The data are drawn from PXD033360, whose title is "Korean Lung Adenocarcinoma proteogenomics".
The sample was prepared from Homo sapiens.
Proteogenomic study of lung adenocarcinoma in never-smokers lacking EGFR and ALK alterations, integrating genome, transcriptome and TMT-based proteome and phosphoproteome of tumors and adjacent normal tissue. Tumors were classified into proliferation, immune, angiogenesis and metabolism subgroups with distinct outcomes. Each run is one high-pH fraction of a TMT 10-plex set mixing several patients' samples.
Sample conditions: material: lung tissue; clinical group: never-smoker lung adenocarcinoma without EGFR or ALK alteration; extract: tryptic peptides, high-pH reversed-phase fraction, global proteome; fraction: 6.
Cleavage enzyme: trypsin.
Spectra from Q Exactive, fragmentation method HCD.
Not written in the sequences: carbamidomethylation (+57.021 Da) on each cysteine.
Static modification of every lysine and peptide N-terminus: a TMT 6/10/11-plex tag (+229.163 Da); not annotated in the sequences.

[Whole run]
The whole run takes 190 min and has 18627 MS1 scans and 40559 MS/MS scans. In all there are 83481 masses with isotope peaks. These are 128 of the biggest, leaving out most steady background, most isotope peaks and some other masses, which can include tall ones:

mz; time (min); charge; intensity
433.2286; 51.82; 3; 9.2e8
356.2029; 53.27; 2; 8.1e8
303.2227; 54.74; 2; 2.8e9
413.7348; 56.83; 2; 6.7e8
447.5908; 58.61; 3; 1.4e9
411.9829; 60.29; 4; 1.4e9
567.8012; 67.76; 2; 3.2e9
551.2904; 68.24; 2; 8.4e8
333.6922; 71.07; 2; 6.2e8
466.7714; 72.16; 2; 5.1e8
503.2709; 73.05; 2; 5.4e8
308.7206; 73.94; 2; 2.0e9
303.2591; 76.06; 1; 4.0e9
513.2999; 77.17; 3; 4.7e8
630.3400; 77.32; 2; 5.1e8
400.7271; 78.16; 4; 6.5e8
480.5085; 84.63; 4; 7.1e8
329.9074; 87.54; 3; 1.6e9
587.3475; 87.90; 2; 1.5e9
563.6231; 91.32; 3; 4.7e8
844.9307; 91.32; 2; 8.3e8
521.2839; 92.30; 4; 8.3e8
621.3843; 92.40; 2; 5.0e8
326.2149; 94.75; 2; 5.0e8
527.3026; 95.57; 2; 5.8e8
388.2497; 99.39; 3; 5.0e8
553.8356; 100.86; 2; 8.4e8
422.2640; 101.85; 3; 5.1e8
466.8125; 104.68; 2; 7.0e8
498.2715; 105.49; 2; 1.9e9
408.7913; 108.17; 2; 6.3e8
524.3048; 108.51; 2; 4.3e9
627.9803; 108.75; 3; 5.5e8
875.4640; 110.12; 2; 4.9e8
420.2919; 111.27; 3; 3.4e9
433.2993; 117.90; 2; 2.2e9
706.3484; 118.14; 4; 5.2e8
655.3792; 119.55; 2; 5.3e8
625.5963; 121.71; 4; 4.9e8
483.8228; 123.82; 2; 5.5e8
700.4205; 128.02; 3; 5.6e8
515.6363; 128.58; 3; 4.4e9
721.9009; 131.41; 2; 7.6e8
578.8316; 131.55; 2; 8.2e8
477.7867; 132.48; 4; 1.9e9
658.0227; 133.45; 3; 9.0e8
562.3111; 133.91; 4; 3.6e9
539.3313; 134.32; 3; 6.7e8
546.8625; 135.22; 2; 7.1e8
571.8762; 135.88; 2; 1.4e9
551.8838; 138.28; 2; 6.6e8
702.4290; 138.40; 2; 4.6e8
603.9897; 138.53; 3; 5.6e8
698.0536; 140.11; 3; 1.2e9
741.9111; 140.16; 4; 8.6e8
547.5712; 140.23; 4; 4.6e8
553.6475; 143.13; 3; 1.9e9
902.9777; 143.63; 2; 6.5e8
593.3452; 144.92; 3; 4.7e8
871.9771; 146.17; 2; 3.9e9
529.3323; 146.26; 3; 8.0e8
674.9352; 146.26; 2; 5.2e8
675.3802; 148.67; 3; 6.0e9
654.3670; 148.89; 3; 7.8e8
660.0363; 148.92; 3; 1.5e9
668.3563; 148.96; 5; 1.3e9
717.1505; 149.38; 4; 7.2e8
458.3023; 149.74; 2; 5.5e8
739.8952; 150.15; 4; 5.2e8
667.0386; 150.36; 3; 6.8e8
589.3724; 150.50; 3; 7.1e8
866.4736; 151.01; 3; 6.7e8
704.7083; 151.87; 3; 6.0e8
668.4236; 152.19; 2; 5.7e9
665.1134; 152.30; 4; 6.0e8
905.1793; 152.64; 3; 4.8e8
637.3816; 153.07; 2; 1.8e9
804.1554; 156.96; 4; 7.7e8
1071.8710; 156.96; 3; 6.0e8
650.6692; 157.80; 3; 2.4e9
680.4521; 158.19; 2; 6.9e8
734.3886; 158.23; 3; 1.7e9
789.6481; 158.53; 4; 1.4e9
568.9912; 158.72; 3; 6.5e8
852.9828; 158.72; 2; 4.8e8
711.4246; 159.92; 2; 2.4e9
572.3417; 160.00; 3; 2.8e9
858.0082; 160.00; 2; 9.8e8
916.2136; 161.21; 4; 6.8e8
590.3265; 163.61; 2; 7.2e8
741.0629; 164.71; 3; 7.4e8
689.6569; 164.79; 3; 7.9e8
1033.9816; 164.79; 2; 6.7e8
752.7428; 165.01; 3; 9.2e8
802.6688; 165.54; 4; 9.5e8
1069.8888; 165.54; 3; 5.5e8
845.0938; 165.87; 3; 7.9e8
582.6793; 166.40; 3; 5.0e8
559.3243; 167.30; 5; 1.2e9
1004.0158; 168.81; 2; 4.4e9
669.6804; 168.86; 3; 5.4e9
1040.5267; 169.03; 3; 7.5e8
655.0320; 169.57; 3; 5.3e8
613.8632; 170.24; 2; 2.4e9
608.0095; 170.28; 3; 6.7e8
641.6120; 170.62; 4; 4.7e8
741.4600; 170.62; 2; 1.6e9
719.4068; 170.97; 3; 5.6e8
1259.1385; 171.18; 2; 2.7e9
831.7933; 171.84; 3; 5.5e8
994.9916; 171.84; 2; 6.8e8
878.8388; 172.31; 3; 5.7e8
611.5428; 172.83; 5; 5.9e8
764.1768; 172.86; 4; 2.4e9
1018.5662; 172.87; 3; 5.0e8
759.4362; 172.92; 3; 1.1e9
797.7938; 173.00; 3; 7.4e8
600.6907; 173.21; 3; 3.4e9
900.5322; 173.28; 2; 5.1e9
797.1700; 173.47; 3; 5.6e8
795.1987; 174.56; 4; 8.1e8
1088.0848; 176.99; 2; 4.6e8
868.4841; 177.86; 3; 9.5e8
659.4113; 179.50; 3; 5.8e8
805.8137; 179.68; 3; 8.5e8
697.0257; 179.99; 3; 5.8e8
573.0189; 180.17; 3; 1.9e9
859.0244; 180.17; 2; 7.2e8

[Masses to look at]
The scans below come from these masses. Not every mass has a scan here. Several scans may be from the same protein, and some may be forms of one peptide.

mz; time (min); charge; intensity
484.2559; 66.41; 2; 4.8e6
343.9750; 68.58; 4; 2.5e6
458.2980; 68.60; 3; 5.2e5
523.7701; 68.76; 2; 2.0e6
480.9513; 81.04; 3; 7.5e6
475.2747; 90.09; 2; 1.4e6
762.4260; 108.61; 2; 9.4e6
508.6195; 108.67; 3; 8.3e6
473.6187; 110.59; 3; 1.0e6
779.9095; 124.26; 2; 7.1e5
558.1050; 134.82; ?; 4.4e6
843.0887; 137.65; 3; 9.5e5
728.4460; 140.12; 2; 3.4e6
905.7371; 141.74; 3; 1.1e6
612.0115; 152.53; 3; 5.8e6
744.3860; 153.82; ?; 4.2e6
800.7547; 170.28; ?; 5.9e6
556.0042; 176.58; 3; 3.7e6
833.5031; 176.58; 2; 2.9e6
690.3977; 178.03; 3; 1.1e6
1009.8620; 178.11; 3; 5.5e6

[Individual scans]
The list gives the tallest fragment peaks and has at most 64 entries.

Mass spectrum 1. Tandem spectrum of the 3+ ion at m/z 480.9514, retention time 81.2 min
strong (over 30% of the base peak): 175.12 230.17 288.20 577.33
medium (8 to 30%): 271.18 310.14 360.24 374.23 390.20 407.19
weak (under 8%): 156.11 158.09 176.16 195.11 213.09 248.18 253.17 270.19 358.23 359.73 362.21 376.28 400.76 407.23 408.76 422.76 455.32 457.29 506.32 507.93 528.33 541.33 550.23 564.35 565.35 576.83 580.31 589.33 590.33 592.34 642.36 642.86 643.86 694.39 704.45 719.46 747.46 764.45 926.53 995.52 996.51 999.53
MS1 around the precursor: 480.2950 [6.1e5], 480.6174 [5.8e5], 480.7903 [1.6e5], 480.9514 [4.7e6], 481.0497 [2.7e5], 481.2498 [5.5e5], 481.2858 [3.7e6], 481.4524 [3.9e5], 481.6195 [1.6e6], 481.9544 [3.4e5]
Peak identities:
175.12	y1
288.20	y2
694.39	y6
390.20	b1
747.46	b2
374.23	b2(2+)
422.76	b3(2+)
577.33	b6(2+)
158.09	y1-17
270.19	y2-18
271.18	y2-17
580.31	y5-17
362.21	a1
719.46	a2
195.11	internal PP
213.09	internal PD
310.14	internal PPD
407.19	internal PPPD
455.32	internal KP
230.17	cleaved tag
Peptide: CKPPPDIR
ID confidence: 95%
Competing matches: n/a

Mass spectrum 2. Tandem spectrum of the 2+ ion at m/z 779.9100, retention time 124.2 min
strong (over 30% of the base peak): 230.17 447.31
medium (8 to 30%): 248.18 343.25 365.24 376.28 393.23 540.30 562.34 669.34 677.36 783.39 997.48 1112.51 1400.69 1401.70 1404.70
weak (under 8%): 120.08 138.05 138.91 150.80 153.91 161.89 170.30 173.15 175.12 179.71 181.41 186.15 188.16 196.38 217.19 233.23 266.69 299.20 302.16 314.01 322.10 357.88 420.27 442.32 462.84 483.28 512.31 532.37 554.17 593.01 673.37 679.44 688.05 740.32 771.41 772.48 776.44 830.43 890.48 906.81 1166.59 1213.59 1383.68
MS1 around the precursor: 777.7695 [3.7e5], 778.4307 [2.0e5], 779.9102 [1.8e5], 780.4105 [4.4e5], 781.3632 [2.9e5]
Peak identities:
376.28	y1
447.31	y2
562.34	y3
677.36	y4
776.44	y5
890.48	y6
1166.59	y8
393.23	b1
540.30	b2
669.34	b3
783.39	b4
997.48	b6
1112.51	b7
365.24	a1
512.31	a2
120.08	imm. F
230.17	cleaved tag
Peptide: YFENVDDAK
ID confidence: 99%
Competing matches: n/a

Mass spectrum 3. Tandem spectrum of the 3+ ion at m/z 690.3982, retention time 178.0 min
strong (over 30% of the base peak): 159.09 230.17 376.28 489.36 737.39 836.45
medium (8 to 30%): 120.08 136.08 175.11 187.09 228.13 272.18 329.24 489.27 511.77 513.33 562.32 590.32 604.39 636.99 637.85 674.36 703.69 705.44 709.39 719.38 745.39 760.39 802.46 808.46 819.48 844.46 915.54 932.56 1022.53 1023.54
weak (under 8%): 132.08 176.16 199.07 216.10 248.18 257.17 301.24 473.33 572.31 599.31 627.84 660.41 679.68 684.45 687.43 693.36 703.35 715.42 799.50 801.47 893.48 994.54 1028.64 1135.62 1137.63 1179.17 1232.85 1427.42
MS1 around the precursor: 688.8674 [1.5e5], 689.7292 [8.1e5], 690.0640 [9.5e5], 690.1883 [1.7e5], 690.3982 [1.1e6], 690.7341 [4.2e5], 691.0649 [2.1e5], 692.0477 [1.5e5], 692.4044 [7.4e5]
Peak identities:
376.28	y1
489.36	y2
604.39	y3
705.44	y4
819.48	y5
932.56	y6
329.24	b1
489.27	b2
590.32	b3
737.39	b4
836.45	b5
1022.53	b6
1135.62	b7
687.43	y4-18
801.47	y5-18
802.46	y5-17
915.54	y6-17
572.31	b3-18
719.38	b4-18
301.24	a1
562.32	a3
709.39	a4
808.46	a5
994.54	a6
216.10	internal NT
228.13	internal LN
120.08	imm. F
159.09	imm. W
230.17	cleaved tag
1023.54	b6 13C
Peptide: VCTFVWILNTDLK selected as M+2
ID confidence: 99%
Competing matches: n/a

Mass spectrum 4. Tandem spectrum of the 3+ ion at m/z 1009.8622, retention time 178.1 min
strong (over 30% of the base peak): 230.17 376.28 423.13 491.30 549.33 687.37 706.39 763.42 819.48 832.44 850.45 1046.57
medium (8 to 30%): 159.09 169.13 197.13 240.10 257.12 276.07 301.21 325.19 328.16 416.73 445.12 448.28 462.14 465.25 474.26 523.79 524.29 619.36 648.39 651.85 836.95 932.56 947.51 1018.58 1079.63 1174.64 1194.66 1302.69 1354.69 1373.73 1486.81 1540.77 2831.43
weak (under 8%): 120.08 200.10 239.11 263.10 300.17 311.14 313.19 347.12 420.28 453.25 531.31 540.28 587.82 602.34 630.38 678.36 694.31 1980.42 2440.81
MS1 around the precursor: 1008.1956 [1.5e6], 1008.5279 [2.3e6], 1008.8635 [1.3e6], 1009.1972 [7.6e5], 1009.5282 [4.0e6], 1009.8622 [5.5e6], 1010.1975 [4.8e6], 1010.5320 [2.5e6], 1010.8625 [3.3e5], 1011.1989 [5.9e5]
Peak identities:
376.28	y1
491.30	y2
619.36	y3
706.39	y4
819.48	y5
932.56	y6
1079.63	y7
1194.66	y8
1354.69	y9
1540.77	y10
301.21	b1
448.28	b2
549.33	b3
648.39	b4
763.42	b5
850.45	b6
947.51	b7
1046.57	b8
1174.64	b9
1302.69	b10
1373.73	b11
1486.81	b12
602.34	y3-17
531.31	b3-18
630.38	b4-18
832.44	b6-18
420.28	a2
1018.58	a8
169.13	internal PV-28
197.13	internal PV
200.10	internal QA
257.12	internal QQ
263.10	internal DF
276.07	internal CD
300.17	internal LW
313.19	internal QAL
325.19	internal PVQ
328.16	internal QQA
347.12	internal WC
423.13	internal CDF
453.25	internal PVQQ
462.14	internal WCD
120.08	imm. F
159.09	imm. W
230.17	cleaved tag
Peptide: AFTVDSPVQQALWCDFIISQDK selected as M+1
ID confidence: 99%
Competing matches: n/a

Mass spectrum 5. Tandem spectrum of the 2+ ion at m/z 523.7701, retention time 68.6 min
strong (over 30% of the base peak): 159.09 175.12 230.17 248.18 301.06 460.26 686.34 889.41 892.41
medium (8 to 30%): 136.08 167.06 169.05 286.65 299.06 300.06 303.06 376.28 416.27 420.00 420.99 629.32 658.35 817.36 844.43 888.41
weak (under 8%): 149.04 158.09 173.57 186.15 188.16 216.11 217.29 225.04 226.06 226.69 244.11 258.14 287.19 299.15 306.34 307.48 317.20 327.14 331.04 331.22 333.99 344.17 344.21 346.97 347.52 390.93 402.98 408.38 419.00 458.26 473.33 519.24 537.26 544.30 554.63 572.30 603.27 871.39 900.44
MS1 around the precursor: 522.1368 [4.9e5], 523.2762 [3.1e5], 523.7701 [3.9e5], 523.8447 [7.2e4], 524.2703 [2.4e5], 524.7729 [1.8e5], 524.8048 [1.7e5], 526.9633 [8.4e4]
Peak identities:
175.12	y1
287.19	b1
344.21	b2
458.26	b4
572.30	b6
629.32	b7
686.34	b8
158.09	y1-17
344.17	y2-17
544.30	a6
658.35	a8
159.09	imm. W
230.17	cleaved tag
Peptide: GGGGGGGGWR
ID confidence: 99%
Competing matches: n/a

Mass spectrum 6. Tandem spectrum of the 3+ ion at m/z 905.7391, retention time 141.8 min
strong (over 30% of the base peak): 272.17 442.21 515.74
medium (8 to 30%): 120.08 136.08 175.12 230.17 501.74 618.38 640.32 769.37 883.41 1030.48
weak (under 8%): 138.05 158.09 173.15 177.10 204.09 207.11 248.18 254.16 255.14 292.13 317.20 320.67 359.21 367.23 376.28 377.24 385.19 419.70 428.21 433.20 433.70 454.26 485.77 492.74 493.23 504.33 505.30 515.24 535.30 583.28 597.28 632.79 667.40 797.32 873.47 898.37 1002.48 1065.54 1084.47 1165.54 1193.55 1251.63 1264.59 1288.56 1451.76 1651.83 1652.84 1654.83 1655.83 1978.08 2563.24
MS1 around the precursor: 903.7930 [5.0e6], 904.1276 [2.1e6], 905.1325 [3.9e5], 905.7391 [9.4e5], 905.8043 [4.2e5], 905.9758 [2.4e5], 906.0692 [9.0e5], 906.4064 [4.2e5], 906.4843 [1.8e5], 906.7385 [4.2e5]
Peak identities:
175.12	y1
272.17	y2
797.32	y6
898.37	y7
1084.47	y9
1288.56	y11
367.23	b1
454.26	b2
640.32	b4
320.67	b4(2+)
769.37	b5
385.19	b5(2+)
883.41	b6
442.21	b6(2+)
1030.48	b7
515.74	b7(2+)
1193.55	b8
597.28	b8(2+)
1264.59	b9
632.79	b9(2+)
158.09	y1-17
254.16	y2-18
255.14	y2-17
433.20	b6-18(2+)
433.70	b6-17(2+)
1002.48	a7
292.13	internal AYG
120.08	imm. F
136.08	imm. Y
230.17	cleaved tag
Peptide: HSGEENFYAYGFSVTYSCDPR
ID confidence: 99%
Competing matches: n/a

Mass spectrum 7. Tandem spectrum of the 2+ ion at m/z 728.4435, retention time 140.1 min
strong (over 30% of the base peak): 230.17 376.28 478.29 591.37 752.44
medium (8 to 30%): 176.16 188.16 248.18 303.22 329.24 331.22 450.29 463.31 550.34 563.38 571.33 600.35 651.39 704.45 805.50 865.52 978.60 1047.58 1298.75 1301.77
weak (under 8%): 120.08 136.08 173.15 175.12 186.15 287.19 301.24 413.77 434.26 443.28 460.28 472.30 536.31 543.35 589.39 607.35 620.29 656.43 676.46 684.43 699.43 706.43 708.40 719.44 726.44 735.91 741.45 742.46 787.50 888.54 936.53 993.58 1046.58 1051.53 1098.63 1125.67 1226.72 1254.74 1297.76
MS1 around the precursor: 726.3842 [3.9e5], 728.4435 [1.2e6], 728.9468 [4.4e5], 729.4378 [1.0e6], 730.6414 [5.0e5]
Peak identities:
376.28	y1
463.31	y2
550.34	y3
651.39	y4
752.44	y5
865.52	y6
978.60	y7
1125.67	y8
331.22	b1
478.29	b2
591.37	b3
704.45	b4
805.50	b5
993.58	b7
460.28	b2-18
787.50	b5-18
888.54	b6-18
303.22	a1
450.29	a2
563.38	a3
676.46	a4
719.44	p-18(2+)
120.08	imm. F
230.17	cleaved tag
Peptide: TFLLTTSSK
ID confidence: 99%
Competing matches: n/a

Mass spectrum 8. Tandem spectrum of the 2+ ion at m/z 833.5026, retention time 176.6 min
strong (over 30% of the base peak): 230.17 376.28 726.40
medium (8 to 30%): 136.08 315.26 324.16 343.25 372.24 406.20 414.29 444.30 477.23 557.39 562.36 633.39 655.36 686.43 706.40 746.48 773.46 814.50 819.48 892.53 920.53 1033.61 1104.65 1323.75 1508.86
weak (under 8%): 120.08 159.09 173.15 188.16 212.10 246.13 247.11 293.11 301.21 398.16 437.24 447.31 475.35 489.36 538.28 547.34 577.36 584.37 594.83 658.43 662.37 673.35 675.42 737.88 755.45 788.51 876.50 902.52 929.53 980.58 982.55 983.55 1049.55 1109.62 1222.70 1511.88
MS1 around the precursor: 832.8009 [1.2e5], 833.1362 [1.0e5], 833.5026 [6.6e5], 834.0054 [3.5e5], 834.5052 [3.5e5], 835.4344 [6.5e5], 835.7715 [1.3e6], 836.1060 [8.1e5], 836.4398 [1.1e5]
Peak identities:
376.28	y1
562.36	y2
633.39	y3
746.48	y4
980.58	y6
1109.62	y7
1222.70	y8
1323.75	y9
343.25	b1
444.30	b2
557.39	b3
686.43	b4
773.46	b5
920.53	b6
1033.61	b7
1104.65	b8
755.45	b5-18
902.52	b6-18
315.26	a1
658.43	a4
892.53	a6
477.23	internal LESF
120.08	imm. F
159.09	imm. W
230.17	cleaved tag
Peptide: ITLESFLAWK
ID confidence: 99%
Competing matches: n/a
Likely also present: LAYELYTEALGIDPNNIK, charge 3, m/z 832.47; its peaks: b2 414.29, y2 489.36, b3 577.36, b4 706.40, y5 814.50, b5 819.48, y6 929.53, b6 982.55

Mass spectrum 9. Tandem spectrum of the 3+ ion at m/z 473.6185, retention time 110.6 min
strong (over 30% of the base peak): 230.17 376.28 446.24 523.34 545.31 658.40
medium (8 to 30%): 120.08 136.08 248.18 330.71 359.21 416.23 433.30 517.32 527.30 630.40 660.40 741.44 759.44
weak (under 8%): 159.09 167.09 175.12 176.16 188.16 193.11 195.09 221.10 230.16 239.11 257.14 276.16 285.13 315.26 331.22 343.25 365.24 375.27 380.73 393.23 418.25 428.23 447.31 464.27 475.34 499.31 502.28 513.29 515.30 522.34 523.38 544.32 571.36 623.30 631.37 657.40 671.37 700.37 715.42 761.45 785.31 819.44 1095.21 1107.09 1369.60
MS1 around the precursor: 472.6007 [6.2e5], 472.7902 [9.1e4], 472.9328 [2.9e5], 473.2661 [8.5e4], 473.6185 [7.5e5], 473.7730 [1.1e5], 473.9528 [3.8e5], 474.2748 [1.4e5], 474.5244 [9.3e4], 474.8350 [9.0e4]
Peak identities:
376.28	y1
523.34	y2
660.40	y3
330.71	y3(2+)
761.45	y4
359.21	b1
446.24	b2
545.31	b3
658.40	b4
759.44	b5
428.23	b2-18
527.30	b3-18
741.44	b5-18
513.29	b7-18(2+)
331.22	a1
418.25	a2
517.32	a3
630.40	a4
221.10	internal TH-18
239.11	internal TH
257.14	internal HF-28
285.13	internal HF
120.08	imm. F
230.17	cleaved tag
Peptide: ESVITHFK
ID confidence: 99%
Competing matches: n/a

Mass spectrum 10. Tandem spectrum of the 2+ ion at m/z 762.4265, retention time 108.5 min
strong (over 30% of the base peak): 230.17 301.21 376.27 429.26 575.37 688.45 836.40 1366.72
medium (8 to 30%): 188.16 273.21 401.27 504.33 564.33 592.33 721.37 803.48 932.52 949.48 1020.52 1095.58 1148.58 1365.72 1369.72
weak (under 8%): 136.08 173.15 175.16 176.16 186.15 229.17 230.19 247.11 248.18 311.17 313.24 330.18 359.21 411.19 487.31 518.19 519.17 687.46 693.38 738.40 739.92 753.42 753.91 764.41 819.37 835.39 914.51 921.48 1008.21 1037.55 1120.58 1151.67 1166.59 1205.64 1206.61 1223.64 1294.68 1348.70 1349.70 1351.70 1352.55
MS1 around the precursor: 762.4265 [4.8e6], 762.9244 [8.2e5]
Peak identities:
376.27	y1
504.33	y2
575.37	y3
688.45	y4
803.48	y5
932.52	y6
1095.58	y7
1223.64	y8
301.21	b1
429.26	b2
592.33	b3
721.37	b4
836.40	b5
949.48	b6
1020.52	b7
1148.58	b8
487.31	y2-17
914.51	y6-18
1205.64	y8-18
1206.61	y8-17
819.37	b5-17
273.21	a1
401.27	a2
564.33	a3
693.38	a4
921.48	a6
1120.58	a8
753.42	p-18(2+)
753.91	p-17(2+)
136.08	imm. Y
230.17	cleaved tag
Peptide: AQYEDIAQK
ID confidence: 99%
Competing matches: n/a

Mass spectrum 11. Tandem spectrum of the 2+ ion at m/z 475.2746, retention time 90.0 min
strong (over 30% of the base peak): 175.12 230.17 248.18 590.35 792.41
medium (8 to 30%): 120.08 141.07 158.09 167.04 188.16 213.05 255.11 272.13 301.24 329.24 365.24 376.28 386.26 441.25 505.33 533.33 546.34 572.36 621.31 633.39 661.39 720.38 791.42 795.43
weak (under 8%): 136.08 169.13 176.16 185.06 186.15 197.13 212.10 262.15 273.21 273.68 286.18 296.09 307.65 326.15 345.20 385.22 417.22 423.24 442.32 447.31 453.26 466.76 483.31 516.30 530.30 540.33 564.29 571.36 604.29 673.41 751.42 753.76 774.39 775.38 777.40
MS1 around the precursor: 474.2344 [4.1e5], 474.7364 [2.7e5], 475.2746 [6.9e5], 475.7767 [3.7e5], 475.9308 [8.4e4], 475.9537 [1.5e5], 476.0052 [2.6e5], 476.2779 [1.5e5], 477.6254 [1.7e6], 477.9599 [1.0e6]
Peak identities:
175.12	y1
417.22	y4
564.29	y5
621.31	y6
329.24	b1
386.26	b2
533.33	b3
590.35	b4
661.39	b5
158.09	y1-17
272.13	y2-17
604.29	y6-17
301.24	a1
505.33	a3
633.39	a5
466.76	p-17(2+)
120.08	imm. F
230.17	cleaved tag
Peptide: VGFGANR
ID confidence: 99%
Competing matches: n/a

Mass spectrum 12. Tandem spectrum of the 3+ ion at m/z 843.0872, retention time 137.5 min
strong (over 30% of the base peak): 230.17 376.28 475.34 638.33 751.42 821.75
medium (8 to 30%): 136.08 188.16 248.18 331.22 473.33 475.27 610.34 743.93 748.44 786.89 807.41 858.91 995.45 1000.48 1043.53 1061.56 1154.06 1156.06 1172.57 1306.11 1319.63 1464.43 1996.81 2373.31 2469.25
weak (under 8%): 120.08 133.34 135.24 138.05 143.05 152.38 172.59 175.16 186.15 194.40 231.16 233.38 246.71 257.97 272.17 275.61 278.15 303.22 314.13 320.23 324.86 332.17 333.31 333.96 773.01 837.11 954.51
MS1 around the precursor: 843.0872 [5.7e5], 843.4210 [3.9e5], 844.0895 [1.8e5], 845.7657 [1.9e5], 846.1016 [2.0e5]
Peak identities:
376.28	y1
475.34	y2
748.44	y5
1061.56	y8
331.22	b1
475.27	b3
638.33	b4
751.42	b5
1043.53	b7
1172.57	b8
1319.63	b9
303.22	a1
610.34	a4
821.75	p-64(3+)
314.13	internal PTD
120.08	imm. F
136.08	imm. Y
230.17	cleaved tag
Peptide: TGSYIYEEFM[Oxidation]PTDGTDVK
ID confidence: 90%
Competing matches: n/a

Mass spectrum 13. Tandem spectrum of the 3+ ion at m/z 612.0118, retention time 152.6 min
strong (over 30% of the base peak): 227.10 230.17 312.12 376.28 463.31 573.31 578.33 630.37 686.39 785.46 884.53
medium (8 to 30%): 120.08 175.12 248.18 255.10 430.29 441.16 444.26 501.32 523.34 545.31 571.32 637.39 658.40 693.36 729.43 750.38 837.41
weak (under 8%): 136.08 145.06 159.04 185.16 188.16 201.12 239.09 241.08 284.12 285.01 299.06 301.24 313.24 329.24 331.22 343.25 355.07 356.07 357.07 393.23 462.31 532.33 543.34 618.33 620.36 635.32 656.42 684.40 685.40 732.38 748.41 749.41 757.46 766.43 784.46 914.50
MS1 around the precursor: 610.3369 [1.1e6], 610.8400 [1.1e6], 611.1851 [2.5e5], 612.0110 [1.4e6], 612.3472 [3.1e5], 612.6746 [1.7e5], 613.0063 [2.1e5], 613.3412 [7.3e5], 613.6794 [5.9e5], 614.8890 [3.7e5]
Peak identities:
376.28	y1
463.31	y2
578.33	y3
693.36	y4
750.38	y5
837.41	y6
329.24	b1
444.26	b2
573.31	b3
686.39	b4
785.46	b5
884.53	b6
732.38	y5-18
301.24	a1
545.31	a3
658.40	a4
757.46	a5
145.06	internal SG
201.12	internal LS
230.17	cleaved tag
Peptide: VDEIVVLSGDN[Deamidated]SK
ID confidence: 99%
Competing matches: n/a

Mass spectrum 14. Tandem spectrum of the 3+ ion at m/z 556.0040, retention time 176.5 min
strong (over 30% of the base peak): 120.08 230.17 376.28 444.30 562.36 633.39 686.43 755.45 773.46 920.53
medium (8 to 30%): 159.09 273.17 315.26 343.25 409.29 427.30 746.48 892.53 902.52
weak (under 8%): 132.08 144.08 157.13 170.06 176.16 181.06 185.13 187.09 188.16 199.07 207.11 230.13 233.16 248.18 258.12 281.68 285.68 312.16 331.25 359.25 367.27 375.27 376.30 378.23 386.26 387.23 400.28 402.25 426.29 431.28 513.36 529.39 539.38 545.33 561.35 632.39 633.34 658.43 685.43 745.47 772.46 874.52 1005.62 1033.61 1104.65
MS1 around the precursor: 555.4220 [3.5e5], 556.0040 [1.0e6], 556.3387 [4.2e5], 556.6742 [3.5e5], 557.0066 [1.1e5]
Same neutral mass as scan 8, in a different charge state and at about the same time. The peaks in common include scan 8's b5, b6, b7, b8, y1, y2, y3 and y4.
Peak identities:
376.28	y1
562.36	y2
281.68	y2(2+)
633.39	y3
746.48	y4
343.25	b1
444.30	b2
686.43	b4
773.46	b5
920.53	b6
1033.61	b7
1104.65	b8
359.25	y1-17
545.33	y2-17
273.17	y2-17(2+)
426.29	b2-18
539.38	b3-18
755.45	b5-18
902.52	b6-18
315.26	a1
529.39	a3
658.43	a4
745.47	a5
892.53	a6
1005.62	a7
157.13	internal LA-28
185.13	internal LA
230.13	internal AW-28
258.12	internal AW
120.08	imm. F
159.09	imm. W
230.17	cleaved tag
Peptide: ITLESFLAWK
ID confidence: 99%
Competing matches: n/a

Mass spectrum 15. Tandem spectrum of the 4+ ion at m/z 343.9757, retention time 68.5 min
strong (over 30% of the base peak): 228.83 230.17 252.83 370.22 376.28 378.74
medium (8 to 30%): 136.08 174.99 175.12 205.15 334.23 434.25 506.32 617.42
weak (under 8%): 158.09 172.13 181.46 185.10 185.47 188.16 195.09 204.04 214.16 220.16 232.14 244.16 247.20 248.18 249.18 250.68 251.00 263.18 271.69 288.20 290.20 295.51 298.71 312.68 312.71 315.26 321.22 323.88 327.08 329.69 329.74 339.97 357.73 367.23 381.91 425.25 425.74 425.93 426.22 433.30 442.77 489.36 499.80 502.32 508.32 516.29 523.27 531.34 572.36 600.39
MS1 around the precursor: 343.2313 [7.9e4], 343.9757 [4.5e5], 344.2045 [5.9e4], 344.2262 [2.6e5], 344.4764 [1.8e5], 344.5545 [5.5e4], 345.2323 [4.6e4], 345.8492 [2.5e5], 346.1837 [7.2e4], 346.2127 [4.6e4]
Peak identities:
376.28	y1
489.36	y2
617.42	y3
271.69	b2(2+)
181.46	b2(3+)
321.22	b3(2+)
378.74	b4(2+)
252.83	b4(3+)
442.77	b5(2+)
295.51	b5(3+)
600.39	y3-17
263.18	b2-17(2+)
312.71	b3-17(2+)
370.22	b4-17(2+)
434.25	b5-17(2+)
230.17	cleaved tag
Peptide: RRVDQLK
ID confidence: 90%
Competing matches: n/a

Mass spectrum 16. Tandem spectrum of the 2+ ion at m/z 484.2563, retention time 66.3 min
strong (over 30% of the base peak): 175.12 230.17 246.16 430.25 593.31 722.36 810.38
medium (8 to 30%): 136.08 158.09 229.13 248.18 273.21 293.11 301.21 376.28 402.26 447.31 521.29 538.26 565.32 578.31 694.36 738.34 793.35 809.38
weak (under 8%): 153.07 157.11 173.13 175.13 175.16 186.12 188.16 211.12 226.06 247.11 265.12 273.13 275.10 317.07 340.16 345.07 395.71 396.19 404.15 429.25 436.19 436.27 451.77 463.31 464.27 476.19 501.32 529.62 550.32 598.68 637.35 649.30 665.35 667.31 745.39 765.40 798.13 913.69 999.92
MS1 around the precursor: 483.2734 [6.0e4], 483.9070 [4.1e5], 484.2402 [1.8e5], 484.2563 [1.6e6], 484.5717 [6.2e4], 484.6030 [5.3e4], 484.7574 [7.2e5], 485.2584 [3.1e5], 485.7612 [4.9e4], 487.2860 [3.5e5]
Peak identities: none made
Peptide: unassigned

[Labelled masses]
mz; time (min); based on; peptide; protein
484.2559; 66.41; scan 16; no label; -
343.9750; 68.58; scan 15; RRVDQLK; KRT1 (or a close relative), a contaminant
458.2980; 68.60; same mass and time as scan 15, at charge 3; RRVDQLK; KRT1 (or a close relative), a contaminant
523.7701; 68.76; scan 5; GGGGGGGGWR; TRA2B
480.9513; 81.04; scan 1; CKPPPDIR; C4BPA
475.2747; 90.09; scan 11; VGFGANR; GOLM2
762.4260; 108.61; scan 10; AQYEDIAQK; KRT1 (or a close relative), a contaminant
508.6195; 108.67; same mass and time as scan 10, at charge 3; AQYEDIAQK; KRT1 (or a close relative), a contaminant
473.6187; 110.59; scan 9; ESVITHFK; TAX1BP1
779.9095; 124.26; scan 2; YFENVDDAK; TRA2B
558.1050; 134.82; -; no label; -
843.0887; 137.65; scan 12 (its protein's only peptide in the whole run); TGSYIYEEFM[Oxidation]PTDGTDVK; PPIP5K1 (or a close relative) (rests on one peptide)
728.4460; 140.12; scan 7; TFLLTTSSK; TAX1BP1
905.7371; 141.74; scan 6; HSGEENFYAYGFSVTYSCDPR; C4BPA
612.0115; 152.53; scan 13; VDEIVVLSGDN[Deamidated]SK; FLOT2
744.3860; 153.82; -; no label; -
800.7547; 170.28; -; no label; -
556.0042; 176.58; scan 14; ITLESFLAWK; ZC3H15
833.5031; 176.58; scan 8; ITLESFLAWK; ZC3H15
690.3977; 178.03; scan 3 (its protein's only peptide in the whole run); VCTFVWILNTDLK selected as M+2; STARD3 (rests on one peptide)
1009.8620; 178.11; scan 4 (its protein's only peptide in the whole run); AFTVDSPVQQALWCDFIISQDK selected as M+1; ANAPC1 (rests on one peptide)

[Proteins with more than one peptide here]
- Scans 1 and 6: 2 peptides of C4b-binding protein alpha chain (C4BPA, P04003). These scans cover residues 175-182 and 186-206 of its 597 residues.
- Scans 2 and 5: 2 peptides of Transformer-2 protein homolog beta (TRA2B, P62995). These scans cover residues 165-173 and 242-251 of its 288 residues.
- Scans 7 and 9: 2 peptides of Tax1-binding protein 1 (TAX1BP1, Q86VP1). These scans cover residues 312-319 and 338-346 of its 789 residues.
- Scans 10 and 15: 2 peptides of Keratin, type II cytoskeletal 1 (KRT1, P04264), a common contaminant. These scans cover residues 240-246 and 356-364 of its 644 residues.